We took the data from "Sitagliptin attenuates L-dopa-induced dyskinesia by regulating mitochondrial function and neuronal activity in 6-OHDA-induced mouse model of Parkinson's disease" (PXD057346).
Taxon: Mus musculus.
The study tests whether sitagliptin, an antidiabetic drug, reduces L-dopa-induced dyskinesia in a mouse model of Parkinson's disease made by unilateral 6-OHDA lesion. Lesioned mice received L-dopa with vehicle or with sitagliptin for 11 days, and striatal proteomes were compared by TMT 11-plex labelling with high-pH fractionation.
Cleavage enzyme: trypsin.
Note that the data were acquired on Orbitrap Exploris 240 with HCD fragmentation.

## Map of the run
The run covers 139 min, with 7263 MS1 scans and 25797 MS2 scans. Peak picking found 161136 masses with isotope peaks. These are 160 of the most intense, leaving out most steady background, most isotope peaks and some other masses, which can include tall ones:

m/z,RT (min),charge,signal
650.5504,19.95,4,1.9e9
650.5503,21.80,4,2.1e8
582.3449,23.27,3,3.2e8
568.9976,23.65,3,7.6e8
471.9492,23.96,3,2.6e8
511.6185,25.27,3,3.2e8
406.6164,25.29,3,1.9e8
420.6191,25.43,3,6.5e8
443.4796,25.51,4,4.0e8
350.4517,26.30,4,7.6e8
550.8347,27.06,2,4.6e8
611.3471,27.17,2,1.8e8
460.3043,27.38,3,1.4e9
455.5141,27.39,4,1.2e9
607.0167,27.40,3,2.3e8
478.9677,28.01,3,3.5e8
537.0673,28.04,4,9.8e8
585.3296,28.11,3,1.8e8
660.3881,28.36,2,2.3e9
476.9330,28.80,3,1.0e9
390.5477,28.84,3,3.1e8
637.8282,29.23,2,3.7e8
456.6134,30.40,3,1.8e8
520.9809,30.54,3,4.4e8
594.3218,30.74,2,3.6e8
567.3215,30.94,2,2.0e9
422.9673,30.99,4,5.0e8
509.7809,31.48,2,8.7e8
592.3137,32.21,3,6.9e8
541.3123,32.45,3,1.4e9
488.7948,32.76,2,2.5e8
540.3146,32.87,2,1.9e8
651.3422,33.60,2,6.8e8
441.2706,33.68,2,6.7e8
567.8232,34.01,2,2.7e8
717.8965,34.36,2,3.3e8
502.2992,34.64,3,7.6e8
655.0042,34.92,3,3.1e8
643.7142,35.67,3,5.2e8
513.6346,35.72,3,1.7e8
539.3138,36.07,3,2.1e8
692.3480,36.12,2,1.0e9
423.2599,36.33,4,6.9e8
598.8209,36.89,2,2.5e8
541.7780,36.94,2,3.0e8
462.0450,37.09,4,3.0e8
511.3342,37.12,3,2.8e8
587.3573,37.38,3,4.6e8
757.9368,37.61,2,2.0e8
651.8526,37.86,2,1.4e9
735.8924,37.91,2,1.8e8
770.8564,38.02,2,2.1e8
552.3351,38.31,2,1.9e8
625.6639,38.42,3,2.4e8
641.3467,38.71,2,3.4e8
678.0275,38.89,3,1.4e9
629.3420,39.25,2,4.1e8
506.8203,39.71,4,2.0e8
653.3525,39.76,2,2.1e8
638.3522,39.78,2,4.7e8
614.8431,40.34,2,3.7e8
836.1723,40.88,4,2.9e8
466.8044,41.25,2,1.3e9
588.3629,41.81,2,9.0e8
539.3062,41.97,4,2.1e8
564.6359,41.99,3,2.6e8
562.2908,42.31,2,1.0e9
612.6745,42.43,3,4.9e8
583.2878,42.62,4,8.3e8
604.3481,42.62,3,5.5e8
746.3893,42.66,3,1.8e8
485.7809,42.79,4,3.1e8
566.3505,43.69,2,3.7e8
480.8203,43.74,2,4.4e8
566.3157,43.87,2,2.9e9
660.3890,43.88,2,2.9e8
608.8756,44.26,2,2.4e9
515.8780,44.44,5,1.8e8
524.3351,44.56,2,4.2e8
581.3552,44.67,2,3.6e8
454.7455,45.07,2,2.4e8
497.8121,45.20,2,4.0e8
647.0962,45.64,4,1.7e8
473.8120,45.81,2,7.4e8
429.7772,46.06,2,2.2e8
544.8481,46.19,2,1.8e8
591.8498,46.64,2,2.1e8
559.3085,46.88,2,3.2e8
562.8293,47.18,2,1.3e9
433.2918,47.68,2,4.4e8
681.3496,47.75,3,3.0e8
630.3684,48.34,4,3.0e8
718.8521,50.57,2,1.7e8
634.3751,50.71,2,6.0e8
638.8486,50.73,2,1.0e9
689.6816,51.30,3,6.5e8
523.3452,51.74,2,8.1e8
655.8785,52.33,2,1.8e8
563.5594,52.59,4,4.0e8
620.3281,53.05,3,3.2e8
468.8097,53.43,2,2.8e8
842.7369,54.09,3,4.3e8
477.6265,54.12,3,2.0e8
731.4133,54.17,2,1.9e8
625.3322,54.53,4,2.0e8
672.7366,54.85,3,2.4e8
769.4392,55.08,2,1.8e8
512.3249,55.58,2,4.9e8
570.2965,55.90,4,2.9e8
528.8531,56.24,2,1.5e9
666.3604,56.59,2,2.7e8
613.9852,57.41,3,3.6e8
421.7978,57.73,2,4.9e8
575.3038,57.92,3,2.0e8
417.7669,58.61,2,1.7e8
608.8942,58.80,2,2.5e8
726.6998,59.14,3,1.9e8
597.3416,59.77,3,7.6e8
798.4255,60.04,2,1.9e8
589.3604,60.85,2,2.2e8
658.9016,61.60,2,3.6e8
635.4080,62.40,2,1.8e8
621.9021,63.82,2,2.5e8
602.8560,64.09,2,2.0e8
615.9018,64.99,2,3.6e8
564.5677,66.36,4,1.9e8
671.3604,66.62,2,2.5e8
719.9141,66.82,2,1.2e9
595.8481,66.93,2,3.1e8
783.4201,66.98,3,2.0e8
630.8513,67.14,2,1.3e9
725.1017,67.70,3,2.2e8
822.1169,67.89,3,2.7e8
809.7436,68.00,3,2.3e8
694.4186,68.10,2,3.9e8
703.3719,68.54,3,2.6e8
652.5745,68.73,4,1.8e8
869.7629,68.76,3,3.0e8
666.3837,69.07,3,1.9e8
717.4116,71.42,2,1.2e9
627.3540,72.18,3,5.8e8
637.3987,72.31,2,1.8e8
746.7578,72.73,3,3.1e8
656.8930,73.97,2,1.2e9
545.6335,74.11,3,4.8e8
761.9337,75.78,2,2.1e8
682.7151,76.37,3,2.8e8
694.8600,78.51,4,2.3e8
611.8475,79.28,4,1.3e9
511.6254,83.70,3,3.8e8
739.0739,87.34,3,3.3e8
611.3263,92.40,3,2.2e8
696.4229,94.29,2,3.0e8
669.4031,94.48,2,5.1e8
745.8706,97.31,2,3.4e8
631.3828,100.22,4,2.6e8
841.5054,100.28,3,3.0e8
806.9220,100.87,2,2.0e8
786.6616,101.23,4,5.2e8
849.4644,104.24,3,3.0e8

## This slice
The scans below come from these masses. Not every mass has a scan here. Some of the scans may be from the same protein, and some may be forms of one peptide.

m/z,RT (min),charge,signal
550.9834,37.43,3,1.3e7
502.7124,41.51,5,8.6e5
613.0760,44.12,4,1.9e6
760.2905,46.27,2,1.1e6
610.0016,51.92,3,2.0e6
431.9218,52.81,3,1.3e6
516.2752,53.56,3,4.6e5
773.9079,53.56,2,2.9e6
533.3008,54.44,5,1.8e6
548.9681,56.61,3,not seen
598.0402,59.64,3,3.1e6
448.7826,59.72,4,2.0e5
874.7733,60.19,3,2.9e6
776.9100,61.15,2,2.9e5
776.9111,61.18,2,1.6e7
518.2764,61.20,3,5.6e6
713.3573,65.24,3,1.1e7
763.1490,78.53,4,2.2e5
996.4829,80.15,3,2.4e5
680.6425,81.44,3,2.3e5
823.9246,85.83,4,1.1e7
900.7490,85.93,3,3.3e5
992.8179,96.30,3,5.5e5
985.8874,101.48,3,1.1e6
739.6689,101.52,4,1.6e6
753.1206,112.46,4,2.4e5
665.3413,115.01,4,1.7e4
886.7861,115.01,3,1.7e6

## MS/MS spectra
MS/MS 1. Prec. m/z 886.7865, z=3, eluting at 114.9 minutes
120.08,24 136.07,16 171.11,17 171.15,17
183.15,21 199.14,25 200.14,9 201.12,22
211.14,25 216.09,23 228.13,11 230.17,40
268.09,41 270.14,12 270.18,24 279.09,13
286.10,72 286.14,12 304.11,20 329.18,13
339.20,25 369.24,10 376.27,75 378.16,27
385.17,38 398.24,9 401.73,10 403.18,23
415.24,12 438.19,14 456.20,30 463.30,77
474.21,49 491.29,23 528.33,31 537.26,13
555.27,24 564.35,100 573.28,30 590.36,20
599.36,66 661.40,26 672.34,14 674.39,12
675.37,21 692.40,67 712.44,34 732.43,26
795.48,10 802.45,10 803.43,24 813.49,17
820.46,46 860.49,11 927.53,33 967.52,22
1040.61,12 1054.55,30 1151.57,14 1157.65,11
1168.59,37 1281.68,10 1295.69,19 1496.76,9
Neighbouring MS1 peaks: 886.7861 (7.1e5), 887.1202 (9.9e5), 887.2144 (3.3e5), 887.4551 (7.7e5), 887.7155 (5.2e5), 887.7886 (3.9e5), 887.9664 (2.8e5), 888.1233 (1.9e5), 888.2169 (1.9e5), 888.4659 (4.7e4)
Fragment assignments:
ion	m/z
y1	376.27
y2	463.30
y3	564.35
y4	692.40
y5	820.46
y6	967.52
y7	1054.55
y8	1168.59
y9	1281.68
y11	1496.76
b3	304.11
b4	403.18
b5	474.21
b6	573.28
b7	672.34
y4-H2O	674.39
y4-NH3	675.37
y5-H2O	802.45
y5-NH3	803.43
y5-H2O++	401.73
y8-NH3	1151.57
b3-H2O	286.10
b4-H2O	385.17
b5-H2O	456.20
b6-H2O	555.27
int VA	171.11
int VV-CO	171.15
int VV	199.14
int NL-CO	200.14
int TV	201.12
int TN	216.09
int NL	228.13
int VAV	270.18
int YD	279.09
int ITN	329.18
int VAVV	369.24
int VYD	378.16
Imm-F	120.08
Imm-Y	136.07
whole tag	230.17
Interpretation: DSTVAVVVYDITNLNSFQQTSK(+229.16) [0.99]
Protein: Ras-related protein Rab-6B (Rab6b, P61294)

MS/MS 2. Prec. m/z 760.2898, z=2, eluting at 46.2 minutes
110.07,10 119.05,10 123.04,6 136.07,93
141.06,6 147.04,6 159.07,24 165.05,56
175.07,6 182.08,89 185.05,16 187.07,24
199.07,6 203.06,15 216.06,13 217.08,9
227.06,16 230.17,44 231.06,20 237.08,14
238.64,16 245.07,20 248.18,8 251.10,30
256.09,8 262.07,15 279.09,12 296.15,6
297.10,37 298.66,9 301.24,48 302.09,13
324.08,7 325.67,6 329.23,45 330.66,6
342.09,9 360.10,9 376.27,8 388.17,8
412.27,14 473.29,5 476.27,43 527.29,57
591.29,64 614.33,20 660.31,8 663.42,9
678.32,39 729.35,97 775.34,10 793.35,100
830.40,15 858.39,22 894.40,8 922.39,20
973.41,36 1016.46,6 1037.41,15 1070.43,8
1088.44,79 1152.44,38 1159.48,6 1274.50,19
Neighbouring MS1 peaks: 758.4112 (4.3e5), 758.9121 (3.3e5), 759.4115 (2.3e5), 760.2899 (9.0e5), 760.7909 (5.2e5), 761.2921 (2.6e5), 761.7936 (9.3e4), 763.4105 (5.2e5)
Fragment assignments:
ion	m/z
y1	182.08
y2	297.10
b1	329.23
b2	476.27
b3	591.29
b4	678.32
b5	793.35
b6	922.39
b7	1037.41
b8	1152.44
y2-H2O	279.09
b2-CH4SO	412.27
b3-CH4SO	527.29
b4-CH4SO	614.33
b4-H2O	660.31
b5-CH4SO	729.35
b5-H2O	775.34
b6-CH4SO	858.39
b7-CH4SO	973.41
b8-CH4SO	1088.44
b9-CH4SO	1159.48
b10-CH4SO	1274.50
a1	301.24
a6	894.40
int DA-CO	159.07
int DS-CO	175.07
int DS-H2O	185.05
int DA	187.07
int DS	203.06
int DE-CO	217.08
int DE-H2O	227.06
int DD	231.06
int DE	245.07
int DDA	302.09
int DED-H2O	342.09
int DED	360.10
Imm-Y	136.07
whole tag	230.17
Interpretation: (+229.16)-VM(+15.99)DSDEDDADY [0.99]
Protein: Programmed cell death protein 5 (Pdcd5, P56812)

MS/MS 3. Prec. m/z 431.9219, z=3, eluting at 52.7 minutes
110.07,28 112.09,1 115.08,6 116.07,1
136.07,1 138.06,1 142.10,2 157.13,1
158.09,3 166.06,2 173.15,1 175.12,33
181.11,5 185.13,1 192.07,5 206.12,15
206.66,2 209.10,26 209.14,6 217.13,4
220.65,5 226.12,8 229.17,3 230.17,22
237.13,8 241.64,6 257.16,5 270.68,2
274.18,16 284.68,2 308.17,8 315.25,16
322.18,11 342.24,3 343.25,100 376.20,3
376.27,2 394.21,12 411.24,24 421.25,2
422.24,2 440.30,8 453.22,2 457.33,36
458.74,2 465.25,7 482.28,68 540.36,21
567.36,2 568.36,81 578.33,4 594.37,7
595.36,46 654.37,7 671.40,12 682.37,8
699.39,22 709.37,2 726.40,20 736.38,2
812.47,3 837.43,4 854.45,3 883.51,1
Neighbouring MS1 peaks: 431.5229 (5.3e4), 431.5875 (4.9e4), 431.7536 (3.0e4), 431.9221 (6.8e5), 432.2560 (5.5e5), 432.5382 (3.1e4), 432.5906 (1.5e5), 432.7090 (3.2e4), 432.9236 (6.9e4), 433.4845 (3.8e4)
Fragment assignments:
ion	m/z
y1	175.12
y2	274.18
y3	411.24
y3++	206.12
y4	482.28
y4++	241.64
y5	595.36
y6	726.40
y7	854.45
b1	343.25
b2	440.30
b3	568.36
b4	699.39
b5	812.47
b6	883.51
y1-NH3	158.09
y2-NH3	257.16
y3-NH3	394.21
y4-NH3	465.25
y5-NH3	578.33
y6-NH3	709.37
y7-NH3	837.43
b4-NH3	682.37
a1	315.25
a3	540.36
a4	671.40
int LA-CO	157.13
int AH-CO	181.11
int LA	185.13
int AH	209.10
int HV-CO	209.14
int PQ	226.12
int HV	237.13
int AHV	308.17
int LAH	322.18
int LAHV	421.25
int MLAH	453.22
Imm-H	110.07
Imm-R-NH3	112.09
whole tag	230.17
Interpretation: (+229.16)-LPQMLAHVR [0.99]
Protein: E3 ubiquitin-protein ligase LRSAM1 (Lrsam1, Q80ZI6)

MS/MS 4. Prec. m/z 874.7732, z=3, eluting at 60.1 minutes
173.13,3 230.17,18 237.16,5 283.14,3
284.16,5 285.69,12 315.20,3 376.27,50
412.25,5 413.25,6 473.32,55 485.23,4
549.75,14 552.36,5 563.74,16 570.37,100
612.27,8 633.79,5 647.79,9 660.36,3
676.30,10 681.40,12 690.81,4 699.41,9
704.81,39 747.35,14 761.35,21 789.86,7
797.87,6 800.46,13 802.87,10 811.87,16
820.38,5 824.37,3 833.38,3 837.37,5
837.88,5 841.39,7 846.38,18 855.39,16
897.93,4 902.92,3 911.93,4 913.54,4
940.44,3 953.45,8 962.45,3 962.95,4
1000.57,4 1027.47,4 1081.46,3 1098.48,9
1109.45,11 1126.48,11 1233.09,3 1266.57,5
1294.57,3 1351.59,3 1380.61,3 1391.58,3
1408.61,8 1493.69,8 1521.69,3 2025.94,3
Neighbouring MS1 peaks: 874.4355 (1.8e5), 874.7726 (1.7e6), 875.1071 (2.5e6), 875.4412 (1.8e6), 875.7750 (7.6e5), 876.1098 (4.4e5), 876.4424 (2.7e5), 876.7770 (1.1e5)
Fragment assignments:
ion	m/z
y1	376.27
y2	473.32
y2++	237.16
y3	570.37
y3++	285.69
y4	699.41
y5	800.46
y6	913.54
y7	1000.57
b7	1126.48
b7++	563.74
b8++	612.27
b9	1294.57
b9++	647.79
b10	1351.59
b10++	676.30
b11	1408.61
b11++	704.81
b12	1521.69
b12++	761.35
b13++	811.87
b14++	855.39
b15++	911.93
b16++	962.45
y3-H2O	552.36
y4-H2O	681.40
b4-NH3	660.36
b5-NH3	820.38
b7-NH3	1109.45
b11-NH3	1391.58
b13-H2O++	802.87
b14-H2O++	846.38
b15-H2O++	902.92
b16-H2O++	953.45
a7	1098.48
a9	1266.57
a11	1380.61
a12	1493.69
int PAGG	283.14
whole tag	230.17
b16++ isotope	962.95
Interpretation: (+229.16)-SGRFC(+57.02)C(+57.02)EPAGGLTSLTEPPK(+229.16) [0.99]
Protein: NADH dehydrogenase [ubiquinone] flavoprotein 2, mitochondrial (Ndufv2, Q9D6J6)

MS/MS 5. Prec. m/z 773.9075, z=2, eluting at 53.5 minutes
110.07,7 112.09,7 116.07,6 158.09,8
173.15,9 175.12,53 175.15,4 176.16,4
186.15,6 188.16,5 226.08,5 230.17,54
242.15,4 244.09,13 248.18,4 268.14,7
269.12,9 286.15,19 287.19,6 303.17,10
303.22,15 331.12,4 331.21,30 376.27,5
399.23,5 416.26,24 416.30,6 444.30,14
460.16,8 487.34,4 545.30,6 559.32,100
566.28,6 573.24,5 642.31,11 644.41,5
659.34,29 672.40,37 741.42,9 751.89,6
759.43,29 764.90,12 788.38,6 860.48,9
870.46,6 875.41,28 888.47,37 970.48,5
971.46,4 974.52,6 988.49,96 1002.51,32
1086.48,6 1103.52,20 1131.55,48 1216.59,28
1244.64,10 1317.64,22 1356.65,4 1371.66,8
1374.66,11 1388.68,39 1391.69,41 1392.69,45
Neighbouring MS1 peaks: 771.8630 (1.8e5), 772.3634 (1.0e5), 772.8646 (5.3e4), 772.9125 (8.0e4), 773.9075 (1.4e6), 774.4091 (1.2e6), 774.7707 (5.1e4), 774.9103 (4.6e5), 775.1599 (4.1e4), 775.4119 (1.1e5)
Fragment assignments:
ion	m/z
y1	175.12
y2	303.17
y3	416.26
y4	545.30
y5	659.34
y6	788.38
y7	875.41
y8	988.49
y9	1103.52
y10	1216.59
b1	331.21
b2	444.30
b3	559.32
b4	672.40
b5	759.43
b6	888.47
b7	1002.51
b8	1131.55
b9	1244.64
y1-NH3	158.09
y2-NH3	286.15
y3-NH3	399.23
y5-NH3	642.31
y8-H2O	970.48
y8-NH3	971.46
y9-NH3	1086.48
b5-H2O	741.42
b6-H2O	870.46
a1	303.22
a2	416.30
a4	644.41
a6	860.48
a7	974.52
precursor-H2O++	764.90
int EN-H2O	226.08
int IQ	242.15
int EN	244.09
int SEN	331.12
int SENE	460.16
Imm-R-NH3	112.09
whole tag	230.17
Interpretation: (+229.16)-TLDISENEIQR [0.99]
Protein: E3 ubiquitin-protein ligase LRSAM1 (Lrsam1, Q80ZI6)

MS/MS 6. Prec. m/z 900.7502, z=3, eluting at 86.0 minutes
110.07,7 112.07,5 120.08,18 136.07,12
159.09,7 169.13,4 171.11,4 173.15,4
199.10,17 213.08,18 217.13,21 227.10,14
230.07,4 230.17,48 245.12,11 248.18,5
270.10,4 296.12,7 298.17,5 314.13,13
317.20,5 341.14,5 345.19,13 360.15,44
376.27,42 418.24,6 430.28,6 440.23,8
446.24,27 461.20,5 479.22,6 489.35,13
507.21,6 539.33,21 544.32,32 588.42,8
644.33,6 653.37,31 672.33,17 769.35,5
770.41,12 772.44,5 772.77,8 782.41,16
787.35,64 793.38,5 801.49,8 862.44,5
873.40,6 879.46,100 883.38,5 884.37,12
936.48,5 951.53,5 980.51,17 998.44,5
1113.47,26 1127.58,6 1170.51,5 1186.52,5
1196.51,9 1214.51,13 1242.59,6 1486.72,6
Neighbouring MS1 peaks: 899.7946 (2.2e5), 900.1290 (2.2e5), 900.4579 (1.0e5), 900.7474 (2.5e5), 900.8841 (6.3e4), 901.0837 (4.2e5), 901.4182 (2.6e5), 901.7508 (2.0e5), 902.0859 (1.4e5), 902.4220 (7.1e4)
Fragment assignments:
ion	m/z
y1	376.27
y2	539.33
y3	653.37
y4	782.41
y5	879.46
y5++	440.23
y6	980.51
y7	1127.58
y8	1242.59
y10	1486.72
b1	345.19
b2	446.24
b4	672.33
b5	787.35
b7	998.44
b8	1113.47
b9	1214.51
y5-NH3	862.44
b5-H2O	769.35
b6-H2O	883.38
b6-NH3	884.37
b9-H2O	1196.51
a1	317.20
a2	418.24
a4	644.33
a9	1186.52
int TP-CO	171.11
int TP	199.10
int PD	213.08
int PF-CO	217.13
int PE	227.10
int N(+0.98)N	230.07
int PF	245.12
int PDT-H2O	296.12
int PDT	314.13
int PEN	341.14
int PFD	360.15
int DTPF	461.20
int PFDF	507.21
Imm-F	120.08
Imm-Y	136.07
whole tag	230.17
Interpretation: (+229.16)-DTPEN(+0.98)NPDTPFDFTPENYK(+229.16) [0.98]
Protein: NADH dehydrogenase [ubiquinone] flavoprotein 2, mitochondrial (Ndufv2, Q9D6J6)

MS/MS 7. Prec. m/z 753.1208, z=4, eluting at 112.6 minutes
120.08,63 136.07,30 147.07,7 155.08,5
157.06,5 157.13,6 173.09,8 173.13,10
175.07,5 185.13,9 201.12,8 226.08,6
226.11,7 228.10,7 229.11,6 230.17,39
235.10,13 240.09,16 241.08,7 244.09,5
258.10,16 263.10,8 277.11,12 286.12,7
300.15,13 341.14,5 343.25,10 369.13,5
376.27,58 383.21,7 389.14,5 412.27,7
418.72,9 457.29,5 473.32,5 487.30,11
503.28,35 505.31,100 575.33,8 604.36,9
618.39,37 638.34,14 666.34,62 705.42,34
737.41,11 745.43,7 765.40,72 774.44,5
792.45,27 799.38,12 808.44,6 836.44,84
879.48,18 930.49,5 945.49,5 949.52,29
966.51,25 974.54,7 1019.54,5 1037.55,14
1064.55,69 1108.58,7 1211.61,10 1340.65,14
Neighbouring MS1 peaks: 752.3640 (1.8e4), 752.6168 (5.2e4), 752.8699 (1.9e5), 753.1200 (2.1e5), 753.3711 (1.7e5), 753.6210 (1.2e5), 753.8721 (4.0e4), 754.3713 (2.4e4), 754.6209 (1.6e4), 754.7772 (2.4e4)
Fragment assignments: none made
Interpretation: no reliable match

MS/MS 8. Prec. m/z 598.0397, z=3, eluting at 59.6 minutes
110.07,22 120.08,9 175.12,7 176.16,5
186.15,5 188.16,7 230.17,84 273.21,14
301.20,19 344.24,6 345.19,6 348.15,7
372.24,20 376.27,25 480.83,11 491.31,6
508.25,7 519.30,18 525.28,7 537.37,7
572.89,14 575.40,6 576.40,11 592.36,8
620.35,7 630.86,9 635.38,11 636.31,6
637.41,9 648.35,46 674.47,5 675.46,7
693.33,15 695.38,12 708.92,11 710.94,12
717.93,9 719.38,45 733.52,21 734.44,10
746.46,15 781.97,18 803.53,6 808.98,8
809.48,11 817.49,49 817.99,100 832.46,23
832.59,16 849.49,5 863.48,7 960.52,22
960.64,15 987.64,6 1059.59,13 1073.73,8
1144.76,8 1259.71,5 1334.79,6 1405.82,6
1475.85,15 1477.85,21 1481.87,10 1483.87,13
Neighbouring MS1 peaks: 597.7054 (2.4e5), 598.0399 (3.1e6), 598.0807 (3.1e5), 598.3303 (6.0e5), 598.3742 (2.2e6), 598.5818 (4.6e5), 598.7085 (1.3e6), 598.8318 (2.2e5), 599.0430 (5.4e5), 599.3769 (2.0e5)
Fragment assignments:
ion	m/z
y1	376.27
y2	733.52
y3	832.59
y4	960.64
y4++	480.83
y5	1073.73
y5++	537.37
y6	1144.76
y6++	572.89
y7++	637.41
y8++	710.94
y9++	746.46
b1	301.20
b2	372.24
b3	519.30
b4	648.35
b5	719.38
b6	832.46
b7	960.52
b8	1059.59
b9++	708.92
a1	273.21
a2	344.24
a3	491.31
a4	620.35
precursor-NH3+++	592.36
int AFE	348.15
Imm-F	120.08
whole tag	230.17
Interpretation: (+229.16)-AAFEALQVK(+229.16)K(+229.16) [0.99]
Protein: E3 ubiquitin-protein ligase LRSAM1 (Lrsam1, Q80ZI6)
Likely co-fragmented peptide: (+229.16)-DYQGPLK(+229.16)EHEVTIFVR/4 at m/z 598.08, with y1 175.12, b2 508.25, y5 635.38, b3 636.31, b4 693.33, y6 734.44, y7 863.48

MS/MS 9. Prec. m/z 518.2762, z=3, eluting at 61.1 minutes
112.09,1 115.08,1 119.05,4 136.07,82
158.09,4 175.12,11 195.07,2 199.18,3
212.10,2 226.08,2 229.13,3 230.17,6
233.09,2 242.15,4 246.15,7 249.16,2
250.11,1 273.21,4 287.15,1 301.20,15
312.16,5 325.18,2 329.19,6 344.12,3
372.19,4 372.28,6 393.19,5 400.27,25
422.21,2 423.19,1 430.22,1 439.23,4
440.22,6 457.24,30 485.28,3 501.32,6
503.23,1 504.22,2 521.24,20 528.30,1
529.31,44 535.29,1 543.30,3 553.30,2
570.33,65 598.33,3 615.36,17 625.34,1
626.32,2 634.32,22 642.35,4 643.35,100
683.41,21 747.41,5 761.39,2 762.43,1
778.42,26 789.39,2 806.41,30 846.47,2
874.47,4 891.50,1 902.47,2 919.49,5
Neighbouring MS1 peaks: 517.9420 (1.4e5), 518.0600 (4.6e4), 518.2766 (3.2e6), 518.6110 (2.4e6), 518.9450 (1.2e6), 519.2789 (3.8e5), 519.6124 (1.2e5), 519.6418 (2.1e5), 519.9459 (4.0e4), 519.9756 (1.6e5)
Fragment assignments:
ion	m/z
y1	175.12
y2	246.15
y3	393.19
y4	521.24
y5	634.32
y6	747.41
b1	301.20
b2	400.27
b3	529.31
b4	643.35
b5	806.41
b6	919.49
y1-NH3	158.09
y2-NH3	229.13
y3-CH4SO	329.19
y4-CH4SO	457.24
y4-H2O	503.23
y4-NH3	504.22
y5-CH4SO	570.33
y6-CH4SO	683.41
y7-CH4SO	846.47
b4-H2O	625.34
b4-NH3	626.32
b5-NH3	789.39
b6-NH3	902.47
a1	273.21
a2	372.28
a3	501.32
a4	615.36
a5	778.42
a6	891.50
int IQ	242.15
Imm-R-NH3	112.09
Imm-Y	136.07
whole tag	230.17
Interpretation: (+229.16)-AVENYLIQM(+15.99)AR [0.99]
Protein: Programmed cell death protein 5 (Pdcd5, P56812)

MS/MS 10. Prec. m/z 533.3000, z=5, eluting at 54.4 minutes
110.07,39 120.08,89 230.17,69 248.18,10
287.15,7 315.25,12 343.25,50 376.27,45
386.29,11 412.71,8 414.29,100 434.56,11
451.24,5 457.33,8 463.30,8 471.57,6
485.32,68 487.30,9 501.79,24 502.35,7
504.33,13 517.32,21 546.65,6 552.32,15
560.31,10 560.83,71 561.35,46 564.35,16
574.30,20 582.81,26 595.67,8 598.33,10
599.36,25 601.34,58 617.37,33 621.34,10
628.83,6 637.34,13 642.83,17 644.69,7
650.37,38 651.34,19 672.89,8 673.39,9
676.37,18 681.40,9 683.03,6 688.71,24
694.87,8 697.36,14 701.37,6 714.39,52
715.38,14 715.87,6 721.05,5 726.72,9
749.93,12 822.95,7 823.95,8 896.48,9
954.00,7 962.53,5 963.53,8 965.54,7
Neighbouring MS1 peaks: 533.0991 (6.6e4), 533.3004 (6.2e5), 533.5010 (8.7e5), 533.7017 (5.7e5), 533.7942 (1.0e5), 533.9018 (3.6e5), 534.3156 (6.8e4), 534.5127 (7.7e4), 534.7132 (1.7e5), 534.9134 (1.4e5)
Fragment assignments:
ion	m/z
y1	376.27
y2	504.33
y3	561.35
y4	676.37
y5++	517.32
y6++	560.83
y7++	617.37
y8++	681.40
y9++	749.93
y10+++	552.32
y11+++	601.34
y12+++	650.37
y13+++	688.71
y14+++	726.72
b1	343.25
b2	414.29
b3	485.32
b4	599.36
b5	714.39
b8++	582.81
b9++	651.34
b9+++	434.56
b14+++	701.37
y2-NH3	487.30
y8-NH3++	672.89
b5-NH3	697.36
b8-NH3++	574.30
b9-NH3++	642.83
a1	315.25
a2	386.29
a3	457.33
int FFR	451.24
int SK(+229.16)D	560.31
int LSK(+229.16)D	673.39
Imm-H	110.07
Imm-F	120.08
whole tag	230.17
Interpretation: (+229.16)-LAANDFFRHQLSK(+229.16)DGQK(+229.16) [0.99]
Protein: Mitochondrial glutamate carrier 1 (Slc25a22, Q9D6M3)

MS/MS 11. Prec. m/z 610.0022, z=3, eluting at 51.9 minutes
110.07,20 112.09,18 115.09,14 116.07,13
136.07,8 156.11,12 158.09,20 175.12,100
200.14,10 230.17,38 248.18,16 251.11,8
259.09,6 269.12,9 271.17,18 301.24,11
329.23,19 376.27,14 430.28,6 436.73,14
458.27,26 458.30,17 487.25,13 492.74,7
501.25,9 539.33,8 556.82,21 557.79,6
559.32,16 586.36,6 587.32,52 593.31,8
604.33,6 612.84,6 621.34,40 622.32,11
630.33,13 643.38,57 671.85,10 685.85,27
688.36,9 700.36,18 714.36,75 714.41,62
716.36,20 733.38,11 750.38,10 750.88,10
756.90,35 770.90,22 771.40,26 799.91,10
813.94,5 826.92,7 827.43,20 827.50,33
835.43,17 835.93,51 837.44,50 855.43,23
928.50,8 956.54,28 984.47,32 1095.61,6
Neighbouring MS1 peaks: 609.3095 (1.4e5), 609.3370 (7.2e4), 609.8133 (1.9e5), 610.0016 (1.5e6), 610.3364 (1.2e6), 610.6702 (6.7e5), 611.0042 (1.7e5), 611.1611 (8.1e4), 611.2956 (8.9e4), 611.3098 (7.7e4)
Fragment assignments:
ion	m/z
y1	175.12
y4	458.30
y5	586.36
y6	643.38
y7	714.41
y8	827.50
y9	956.54
y10++	556.82
y11++	621.34
y13++	750.38
b1	329.23
b2	458.27
b3	587.32
b4	716.36
b5++	436.73
b6++	501.25
b7++	557.79
b8++	593.31
b10++	685.85
b11++	714.36
b12++	770.90
y1-NH3	158.09
y2-NH3	271.17
y10-NH3	1095.61
b5-NH3	855.43
b6-NH3	984.47
b6-NH3++	492.74
a1	301.24
a2	430.28
a3	559.32
a4	688.36
precursor-NH3+++	604.33
int EE	259.09
Imm-R-NH3	112.09
whole tag	230.17
y13++ isotope	750.88
b12++ isotope	771.40
Interpretation: (+229.16)-VEEERELAGQGLLR [0.99]
Protein: Pleckstrin homology-like domain family B member 1 (Phldb1, Q6PDH0)

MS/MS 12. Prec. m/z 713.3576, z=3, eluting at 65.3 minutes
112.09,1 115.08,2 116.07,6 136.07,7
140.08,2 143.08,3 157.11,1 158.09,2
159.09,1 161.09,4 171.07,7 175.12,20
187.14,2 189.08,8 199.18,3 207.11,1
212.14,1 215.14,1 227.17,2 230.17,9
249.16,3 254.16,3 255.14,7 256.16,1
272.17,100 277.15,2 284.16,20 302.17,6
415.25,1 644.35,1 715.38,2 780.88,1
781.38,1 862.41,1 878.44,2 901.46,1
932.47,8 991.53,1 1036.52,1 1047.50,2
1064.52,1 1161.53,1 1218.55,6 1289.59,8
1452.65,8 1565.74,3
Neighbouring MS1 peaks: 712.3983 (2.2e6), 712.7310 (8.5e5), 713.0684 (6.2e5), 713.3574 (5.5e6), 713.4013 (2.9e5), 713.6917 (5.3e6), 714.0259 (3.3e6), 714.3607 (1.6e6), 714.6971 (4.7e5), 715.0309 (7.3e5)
Fragment assignments:
ion	m/z
y1	175.12
y2	272.17
y11++	780.88
y12++	862.41
b2	189.08
b3	302.17
b4	415.25
y1-H2O	157.11
y1-NH3	158.09
y2-H2O	254.16
y2-NH3	255.14
b2-H2O	171.07
b3-H2O	284.16
a2	161.09
int TI-CO	187.14
int IL-CO	199.18
int TI	215.14
int IL	227.17
int LY-CO	249.16
int LY	277.15
int GNDK(+229.16)	644.35
Imm-R-NH3	112.09
Imm-Y	136.07
Imm-W	159.09
whole tag	230.17
y11++ isotope	781.38
Interpretation: STILYAGNDK(+229.16)WC(+57.02)LDPR [0.90]
Protein: Neurotrimin (Ntm, Q99PJ0)

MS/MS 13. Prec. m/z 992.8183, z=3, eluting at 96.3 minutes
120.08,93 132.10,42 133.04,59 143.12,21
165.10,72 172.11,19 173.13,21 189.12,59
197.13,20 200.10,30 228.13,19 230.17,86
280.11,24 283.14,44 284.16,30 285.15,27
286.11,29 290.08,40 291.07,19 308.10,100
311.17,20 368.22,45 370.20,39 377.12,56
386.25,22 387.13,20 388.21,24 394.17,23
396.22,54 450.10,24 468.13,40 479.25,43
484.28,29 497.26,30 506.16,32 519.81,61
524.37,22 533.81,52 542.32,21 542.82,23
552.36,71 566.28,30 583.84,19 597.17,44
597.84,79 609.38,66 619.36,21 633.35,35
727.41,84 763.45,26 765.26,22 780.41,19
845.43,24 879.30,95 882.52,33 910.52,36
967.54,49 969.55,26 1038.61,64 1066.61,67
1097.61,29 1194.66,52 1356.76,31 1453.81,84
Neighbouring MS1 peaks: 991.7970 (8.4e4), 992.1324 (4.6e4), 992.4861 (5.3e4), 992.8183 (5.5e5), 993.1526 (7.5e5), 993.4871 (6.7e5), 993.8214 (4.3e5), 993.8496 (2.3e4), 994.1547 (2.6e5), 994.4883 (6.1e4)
Fragment assignments:
ion	m/z
y1	132.10
y2	189.12
y4	388.21
y9	845.43
y12	1356.76
y13	1453.81
y13++	727.41
b2	308.10
b3	468.13
b4	597.17
b6	765.26
b8	879.30
y4-H2O	370.20
a2	280.11
int GGL	228.13
int PAGG	283.14
int GVQ	285.15
int C(+57.02)EP	387.13
int PAGGL	396.22
int C(+57.02)C(+57.02)E	450.10
int PAGGLT	497.26
int PPK(+229.16)	552.36
int PPK(+229.16)G	609.38
int PPK(+229.16)GPG	763.45
Imm-F	120.08
Imm-C(cam)	133.04
whole tag	230.17
Interpretation: FC(+57.02)C(+57.02)EPAGGLTSLTEPPK(+229.16)GPGFGVQAGL [0.90]
Protein: NADH dehydrogenase [ubiquinone] flavoprotein 2, mitochondrial (Ndufv2, Q9D6J6)

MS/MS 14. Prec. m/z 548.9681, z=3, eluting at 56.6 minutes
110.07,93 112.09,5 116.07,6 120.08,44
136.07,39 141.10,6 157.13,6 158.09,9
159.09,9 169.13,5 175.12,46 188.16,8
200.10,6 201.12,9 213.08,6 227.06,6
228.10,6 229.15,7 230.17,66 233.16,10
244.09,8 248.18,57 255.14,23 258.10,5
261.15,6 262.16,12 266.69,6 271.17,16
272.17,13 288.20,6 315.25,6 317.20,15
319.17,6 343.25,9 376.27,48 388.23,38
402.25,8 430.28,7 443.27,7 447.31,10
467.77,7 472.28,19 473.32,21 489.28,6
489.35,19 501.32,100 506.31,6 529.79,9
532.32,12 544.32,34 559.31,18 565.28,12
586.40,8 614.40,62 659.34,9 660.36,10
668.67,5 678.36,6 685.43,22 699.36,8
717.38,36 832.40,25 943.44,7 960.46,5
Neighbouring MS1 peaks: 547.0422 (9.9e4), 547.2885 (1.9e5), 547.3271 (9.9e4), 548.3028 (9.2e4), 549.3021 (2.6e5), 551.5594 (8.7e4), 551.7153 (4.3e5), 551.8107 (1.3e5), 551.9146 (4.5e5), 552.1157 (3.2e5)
Fragment assignments:
ion	m/z
y1	175.12
y2	272.17
y4	472.28
y5	559.31
y6	660.36
y7	717.38
y8	832.40
y9	960.46
b1	317.20
b2	388.23
b3	501.32
b4	614.40
b5	685.43
y1-NH3	158.09
y2-NH3	255.14
y7-H2O	699.36
y9-NH3	943.44
a3	473.32
a4	586.40
int AQ	200.10
int SL	201.12
int QN(+0.98)	244.09
Imm-R-NH3	112.09
whole tag	230.17
Interpretation: (+229.16)-SALLAQN(+0.98)GTSSLPR [0.90]
Protein: Pleckstrin homology-like domain family B member 1 (Phldb1, Q6PDH0)

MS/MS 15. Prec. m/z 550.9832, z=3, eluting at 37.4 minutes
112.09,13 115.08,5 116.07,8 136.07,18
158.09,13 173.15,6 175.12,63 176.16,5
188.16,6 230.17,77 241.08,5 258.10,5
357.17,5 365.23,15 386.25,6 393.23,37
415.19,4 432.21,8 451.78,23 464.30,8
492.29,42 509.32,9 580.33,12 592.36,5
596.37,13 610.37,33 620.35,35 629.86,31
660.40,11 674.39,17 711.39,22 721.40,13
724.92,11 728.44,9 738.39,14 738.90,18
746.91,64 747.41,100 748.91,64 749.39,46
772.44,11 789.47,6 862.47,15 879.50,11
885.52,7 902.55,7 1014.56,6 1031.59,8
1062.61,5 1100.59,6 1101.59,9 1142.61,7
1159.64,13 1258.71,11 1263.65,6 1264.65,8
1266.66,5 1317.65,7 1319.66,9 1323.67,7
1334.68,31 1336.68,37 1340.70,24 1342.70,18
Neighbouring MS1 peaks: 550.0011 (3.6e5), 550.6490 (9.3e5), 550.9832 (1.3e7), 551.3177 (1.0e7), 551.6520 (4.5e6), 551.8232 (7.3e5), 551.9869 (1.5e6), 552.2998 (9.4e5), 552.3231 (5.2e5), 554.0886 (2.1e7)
Fragment assignments:
ion	m/z
y1	175.12
y3	432.21
y4	789.47
y5	902.55
y5++	451.78
y6	1031.59
y7	1159.64
y7++	580.33
y8	1258.71
y8++	629.86
b1	393.23
b2	492.29
b3	620.35
b4	749.39
b5	862.47
b6++	610.37
b7++	674.39
y1-NH3	158.09
y3-NH3	415.19
y4-NH3	772.44
y5-NH3	885.52
y6-NH3	1014.56
y7-NH3	1142.61
a1	365.23
a2	464.30
a3	592.36
a4	721.40
int QE	258.10
int VQE	357.17
int QELK(+229.16)	728.44
Imm-R-NH3	112.09
Imm-Y	136.07
whole tag	230.17
Interpretation: (+229.16)-YVQELK(+229.16)QER [0.99]
Protein: Formin-binding protein 1 (Fnbp1, Q80TY0)

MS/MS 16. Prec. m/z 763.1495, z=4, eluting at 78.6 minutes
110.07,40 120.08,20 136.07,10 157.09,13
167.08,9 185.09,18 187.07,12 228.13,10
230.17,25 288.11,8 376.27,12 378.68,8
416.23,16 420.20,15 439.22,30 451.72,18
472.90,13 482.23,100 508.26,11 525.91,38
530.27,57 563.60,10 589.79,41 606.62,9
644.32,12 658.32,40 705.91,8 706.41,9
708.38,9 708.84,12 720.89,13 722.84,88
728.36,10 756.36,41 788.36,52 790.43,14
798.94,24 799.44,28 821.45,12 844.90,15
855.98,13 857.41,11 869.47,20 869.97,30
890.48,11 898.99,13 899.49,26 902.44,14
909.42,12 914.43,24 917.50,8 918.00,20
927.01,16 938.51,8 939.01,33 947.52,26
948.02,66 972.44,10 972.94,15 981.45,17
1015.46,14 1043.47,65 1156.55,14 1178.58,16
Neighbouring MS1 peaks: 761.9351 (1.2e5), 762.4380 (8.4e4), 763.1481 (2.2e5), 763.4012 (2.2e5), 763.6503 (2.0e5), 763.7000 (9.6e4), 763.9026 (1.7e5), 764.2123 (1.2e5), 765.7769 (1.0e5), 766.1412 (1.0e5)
Fragment assignments:
ion	m/z
y14++	705.91
y16++	798.94
y18++	898.99
y19++	947.52
b2	416.23
b4	530.27
b6	756.36
b7	857.41
b8	914.43
b9	1043.47
b10	1156.55
y16-NH3++	790.43
y18-NH3++	890.48
y19-H2O++	938.51
y19-NH3++	939.01
a6	728.36
int ETG	288.11
whole tag	230.17
y14++ isotope	706.41
y16++ isotope	799.44
y18++ isotope	899.49
Interpretation: (+229.16)-ADGGPETGELPSIGEATAALALAGRRPSR [0.90]
Protein: Pleckstrin homology-like domain family B member 1 (Phldb1, Q6PDH0)

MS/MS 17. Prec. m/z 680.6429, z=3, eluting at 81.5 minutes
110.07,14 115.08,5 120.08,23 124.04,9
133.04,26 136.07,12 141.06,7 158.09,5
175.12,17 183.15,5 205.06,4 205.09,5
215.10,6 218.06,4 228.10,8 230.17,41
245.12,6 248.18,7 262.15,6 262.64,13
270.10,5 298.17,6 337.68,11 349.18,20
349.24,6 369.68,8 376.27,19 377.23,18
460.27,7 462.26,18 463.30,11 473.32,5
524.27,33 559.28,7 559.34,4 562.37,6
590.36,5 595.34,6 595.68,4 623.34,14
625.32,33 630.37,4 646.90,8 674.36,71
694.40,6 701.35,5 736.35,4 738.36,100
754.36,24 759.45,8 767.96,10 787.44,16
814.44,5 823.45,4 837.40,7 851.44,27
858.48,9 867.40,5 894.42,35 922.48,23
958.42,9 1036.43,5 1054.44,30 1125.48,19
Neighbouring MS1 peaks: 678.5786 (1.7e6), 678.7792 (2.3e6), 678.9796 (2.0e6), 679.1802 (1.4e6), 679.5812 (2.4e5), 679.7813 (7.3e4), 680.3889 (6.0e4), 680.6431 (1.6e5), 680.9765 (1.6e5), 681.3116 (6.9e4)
Fragment assignments:
ion	m/z
y1	175.12
y2	262.15
y3	349.18
y4	462.26
y5	625.32
y6	754.36
y8	958.42
b1	377.23
b2	524.27
b3	623.34
b4	738.36
b5	851.44
b6	922.48
y1-NH3	158.09
y2-NH3	245.12
y6-H2O	736.35
y7-CH4SO	837.40
y8-CH4SO	894.42
y9-CH4SO	1054.44
y10-CH4SO	1125.48
b2-CH4SO	460.27
b3-CH4SO	559.34
b4-CH4SO	674.36
b5-CH4SO	787.44
b6-CH4SO	858.48
a1	349.24
a3	595.34
a5	823.45
int GM(+15.99)	205.06
int VD	215.10
int C(+57.02)G	218.06
Imm-F	120.08
Imm-C(cam)	133.04
Imm-Y	136.07
whole tag	230.17
Interpretation: (+229.16)-FM(+15.99)VDIAC(+57.02)GM(+15.99)EYLSSR [0.99]
Protein: Tyrosine-protein kinase receptor TYRO3 (Tyro3, P55144)

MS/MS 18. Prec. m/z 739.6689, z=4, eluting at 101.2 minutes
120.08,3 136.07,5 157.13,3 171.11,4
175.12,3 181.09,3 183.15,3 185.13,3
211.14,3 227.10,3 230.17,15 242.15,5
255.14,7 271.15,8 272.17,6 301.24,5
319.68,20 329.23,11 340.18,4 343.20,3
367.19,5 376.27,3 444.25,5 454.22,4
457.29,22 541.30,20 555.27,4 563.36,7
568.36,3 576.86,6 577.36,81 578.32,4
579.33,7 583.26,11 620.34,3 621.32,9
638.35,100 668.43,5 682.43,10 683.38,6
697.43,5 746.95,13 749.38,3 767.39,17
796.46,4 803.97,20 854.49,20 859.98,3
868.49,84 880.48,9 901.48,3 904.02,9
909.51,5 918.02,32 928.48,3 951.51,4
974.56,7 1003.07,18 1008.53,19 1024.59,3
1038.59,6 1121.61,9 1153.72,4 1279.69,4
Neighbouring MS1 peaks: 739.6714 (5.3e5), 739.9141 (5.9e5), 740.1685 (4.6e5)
Fragment assignments:
ion	m/z
y1	175.12
y2	272.17
y3	343.20
y4	444.25
y5	541.30
y5++	271.15
y6	638.35
y6++	319.68
y7	767.39
y8	880.48
y9	951.51
y10	1008.53
y11	1121.61
b1	329.23
b2	457.29
b4	683.38
b5	796.46
b6	1153.72
b6++	577.36
b8++	682.43
b9++	746.95
b10++	803.97
b11++	868.49
b12++	918.02
b13++	974.56
b14++	1003.07
b15++	1038.59
y2-NH3	255.14
y6-H2O	620.34
y6-NH3	621.32
y7-H2O	749.38
b6-H2O++	568.36
b11-NH3++	859.98
b12-NH3++	909.51
a1	301.24
int AL-CO	157.13
int LG	171.11
int PL-CO	183.15
int AL	185.13
int PL	211.14
int PE	227.10
int LGA	242.15
int PEL	340.18
int PPTA	367.19
int PLEN	454.22
int PLENE	583.26
int PELK(+229.16)	697.43
whole tag	230.17
Interpretation: (+229.16)-VQPELK(+229.16)PLENEVLGALEPPTAPR [0.99]
Protein: E3 ubiquitin-protein ligase LRSAM1 (Lrsam1, Q80ZI6)

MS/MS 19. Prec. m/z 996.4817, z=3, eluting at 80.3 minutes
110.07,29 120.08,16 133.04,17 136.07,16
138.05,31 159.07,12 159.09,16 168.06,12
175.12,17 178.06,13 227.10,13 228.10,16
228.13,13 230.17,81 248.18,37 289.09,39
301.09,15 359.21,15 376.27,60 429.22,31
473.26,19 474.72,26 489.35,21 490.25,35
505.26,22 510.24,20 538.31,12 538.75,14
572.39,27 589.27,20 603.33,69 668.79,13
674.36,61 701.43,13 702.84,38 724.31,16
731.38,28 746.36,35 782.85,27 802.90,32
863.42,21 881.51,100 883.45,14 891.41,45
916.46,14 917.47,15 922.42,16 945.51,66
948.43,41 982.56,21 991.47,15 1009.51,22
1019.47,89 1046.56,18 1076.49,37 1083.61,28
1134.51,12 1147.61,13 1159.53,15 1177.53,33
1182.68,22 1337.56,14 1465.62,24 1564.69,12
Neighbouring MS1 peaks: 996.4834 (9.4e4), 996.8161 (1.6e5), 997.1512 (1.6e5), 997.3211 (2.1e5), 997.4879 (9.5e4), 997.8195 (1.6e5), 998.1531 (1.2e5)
Fragment assignments:
ion	m/z
y1	376.27
y2	489.35
y6	1009.51
y6++	505.26
b1	359.21
b2	490.25
b3	603.33
b4	674.36
b5	731.38
b6	891.41
b7	948.43
b8	1019.47
b9	1076.49
b10	1177.53
b11	1337.56
b12	1465.62
b13	1564.69
y3-CH4SO	572.39
y4-CH4SO	701.43
y6-CH4SO	945.51
y6-CH4SO++	473.26
y7-CH4SO	1046.56
y8-CH4SO	1147.61
b10-H2O	1159.53
a6	863.42
a8	991.47
int AGC(+57.02)	289.09
Imm-C(cam)	133.04
whole tag	230.17
Interpretation: (+229.16)-EMLAGC(+57.02)GAGTC(+57.02)QVIVTTPM(+15.99)EM(+15.99)LK(+229.16) [0.99]
Protein: Mitochondrial glutamate carrier 1 (Slc25a22, Q9D6M3)

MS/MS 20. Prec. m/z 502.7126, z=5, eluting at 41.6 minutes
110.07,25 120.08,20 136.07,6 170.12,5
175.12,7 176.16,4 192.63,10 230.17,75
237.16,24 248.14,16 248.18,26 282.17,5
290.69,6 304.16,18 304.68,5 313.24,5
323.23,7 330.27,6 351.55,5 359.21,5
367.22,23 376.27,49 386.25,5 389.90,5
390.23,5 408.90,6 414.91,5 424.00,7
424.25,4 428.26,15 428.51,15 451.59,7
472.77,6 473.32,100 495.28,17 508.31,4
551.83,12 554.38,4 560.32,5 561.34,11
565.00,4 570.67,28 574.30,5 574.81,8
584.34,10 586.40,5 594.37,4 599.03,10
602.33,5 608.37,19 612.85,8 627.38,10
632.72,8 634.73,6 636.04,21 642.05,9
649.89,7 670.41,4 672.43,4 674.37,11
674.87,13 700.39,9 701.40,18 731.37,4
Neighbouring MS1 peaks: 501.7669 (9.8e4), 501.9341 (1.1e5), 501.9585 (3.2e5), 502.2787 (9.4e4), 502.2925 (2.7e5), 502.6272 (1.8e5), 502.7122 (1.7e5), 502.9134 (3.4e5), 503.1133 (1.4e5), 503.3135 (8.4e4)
Fragment assignments:
ion	m/z
y1	376.27
y2	473.32
y2++	237.16
y3	586.40
y11+++	634.73
y12+++	672.43
b1	367.22
b2	495.28
b2++	248.14
b3	608.37
b3++	304.68
b5+++	351.55
b6++	584.34
b6+++	389.90
b7++	612.85
b7+++	408.90
b8+++	451.59
b9+++	570.67
b11+++	642.05
int SK(+229.16)D	560.32
Imm-H	110.07
whole tag	230.17
b6+++ isotope	390.23
Interpretation: (+229.16)-HQLSK(+229.16)DGQK(+229.16)LTLPK(+229.16) [0.99]
Protein: Mitochondrial glutamate carrier 1 (Slc25a22, Q9D6M3)

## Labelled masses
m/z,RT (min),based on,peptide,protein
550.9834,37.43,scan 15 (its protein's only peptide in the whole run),(+229.16)-YVQELK(+229.16)QER,Fnbp1 (rests on one peptide)
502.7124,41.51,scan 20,(+229.16)-HQLSK(+229.16)DGQK(+229.16)LTLPK(+229.16),Slc25a22
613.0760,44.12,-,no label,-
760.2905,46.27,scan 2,(+229.16)-VM(+15.99)DSDEDDADY,Pdcd5
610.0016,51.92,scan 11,(+229.16)-VEEERELAGQGLLR,Phldb1
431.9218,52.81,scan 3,(+229.16)-LPQMLAHVR,Lrsam1
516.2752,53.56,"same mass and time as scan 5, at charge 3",(+229.16)-TLDISENEIQR,Lrsam1
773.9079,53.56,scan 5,(+229.16)-TLDISENEIQR,Lrsam1
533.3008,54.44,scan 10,(+229.16)-LAANDFFRHQLSK(+229.16)DGQK(+229.16),Slc25a22
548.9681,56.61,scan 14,(+229.16)-SALLAQN(+0.98)GTSSLPR,Phldb1
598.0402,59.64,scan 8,(+229.16)-AAFEALQVK(+229.16)K(+229.16),Lrsam1
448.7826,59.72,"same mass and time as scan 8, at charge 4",(+229.16)-AAFEALQVK(+229.16)K(+229.16),Lrsam1
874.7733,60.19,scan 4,(+229.16)-SGRFC(+57.02)C(+57.02)EPAGGLTSLTEPPK(+229.16),Ndufv2
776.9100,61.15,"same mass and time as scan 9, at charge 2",(+229.16)-AVENYLIQM(+15.99)AR,Pdcd5
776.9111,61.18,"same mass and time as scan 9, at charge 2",(+229.16)-AVENYLIQM(+15.99)AR,Pdcd5
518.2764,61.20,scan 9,(+229.16)-AVENYLIQM(+15.99)AR,Pdcd5
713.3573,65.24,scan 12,STILYAGNDK(+229.16)WC(+57.02)LDPR,Ntm
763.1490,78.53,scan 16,(+229.16)-ADGGPETGELPSIGEATAALALAGRRPSR,Phldb1
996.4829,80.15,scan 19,(+229.16)-EMLAGC(+57.02)GAGTC(+57.02)QVIVTTPM(+15.99)EM(+15.99)LK(+229.16),Slc25a22
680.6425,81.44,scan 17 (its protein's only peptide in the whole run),(+229.16)-FM(+15.99)VDIAC(+57.02)GM(+15.99)EYLSSR,Tyro3 (rests on one peptide)
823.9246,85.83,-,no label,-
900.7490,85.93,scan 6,(+229.16)-DTPEN(+0.98)NPDTPFDFTPENYK(+229.16),Ndufv2
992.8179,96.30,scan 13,FC(+57.02)C(+57.02)EPAGGLTSLTEPPK(+229.16)GPGFGVQAGL,Ndufv2
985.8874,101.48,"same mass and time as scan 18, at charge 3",(+229.16)-VQPELK(+229.16)PLENEVLGALEPPTAPR,Lrsam1
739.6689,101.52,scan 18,(+229.16)-VQPELK(+229.16)PLENEVLGALEPPTAPR,Lrsam1
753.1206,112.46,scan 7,no label,-
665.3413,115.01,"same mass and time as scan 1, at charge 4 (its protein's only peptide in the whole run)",DSTVAVVVYDITNLNSFQQTSK(+229.16),Rab6b (rests on one peptide)
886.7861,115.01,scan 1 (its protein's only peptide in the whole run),DSTVAVVVYDITNLNSFQQTSK(+229.16),Rab6b (rests on one peptide)

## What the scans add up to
- Scans 2 and 9: 2 peptides of Programmed cell death protein 5 (Pdcd5, P56812). These scans cover residues 69-79 and 116-126 of its 126 residues.
- Scans 3, 5, 8 and 18: 4 peptides of E3 ubiquitin-protein ligase LRSAM1 (Lrsam1, Q80ZI6). These scans cover residues 154-173, 455-464 and 635-657 of its 727 residues.
- Scans 4, 6 and 13: 3 peptides of NADH dehydrogenase [ubiquinone] flavoprotein 2, mitochondrial (Ndufv2, Q9D6J6). These scans cover residues 42-60 and 219-248 of its 248 residues.
- Scans 10, 19 and 20: 3 peptides of Mitochondrial glutamate carrier 1 (Slc25a22, Q9D6M3). These scans cover residues 84-128 of its 323 residues.
- Scans 11, 14 and 16: 3 peptides of Pleckstrin homology-like domain family B member 1 (Phldb1, Q6PDH0). These scans cover residues 629-657, 824-837 and 1012-1025 of its 1371 residues.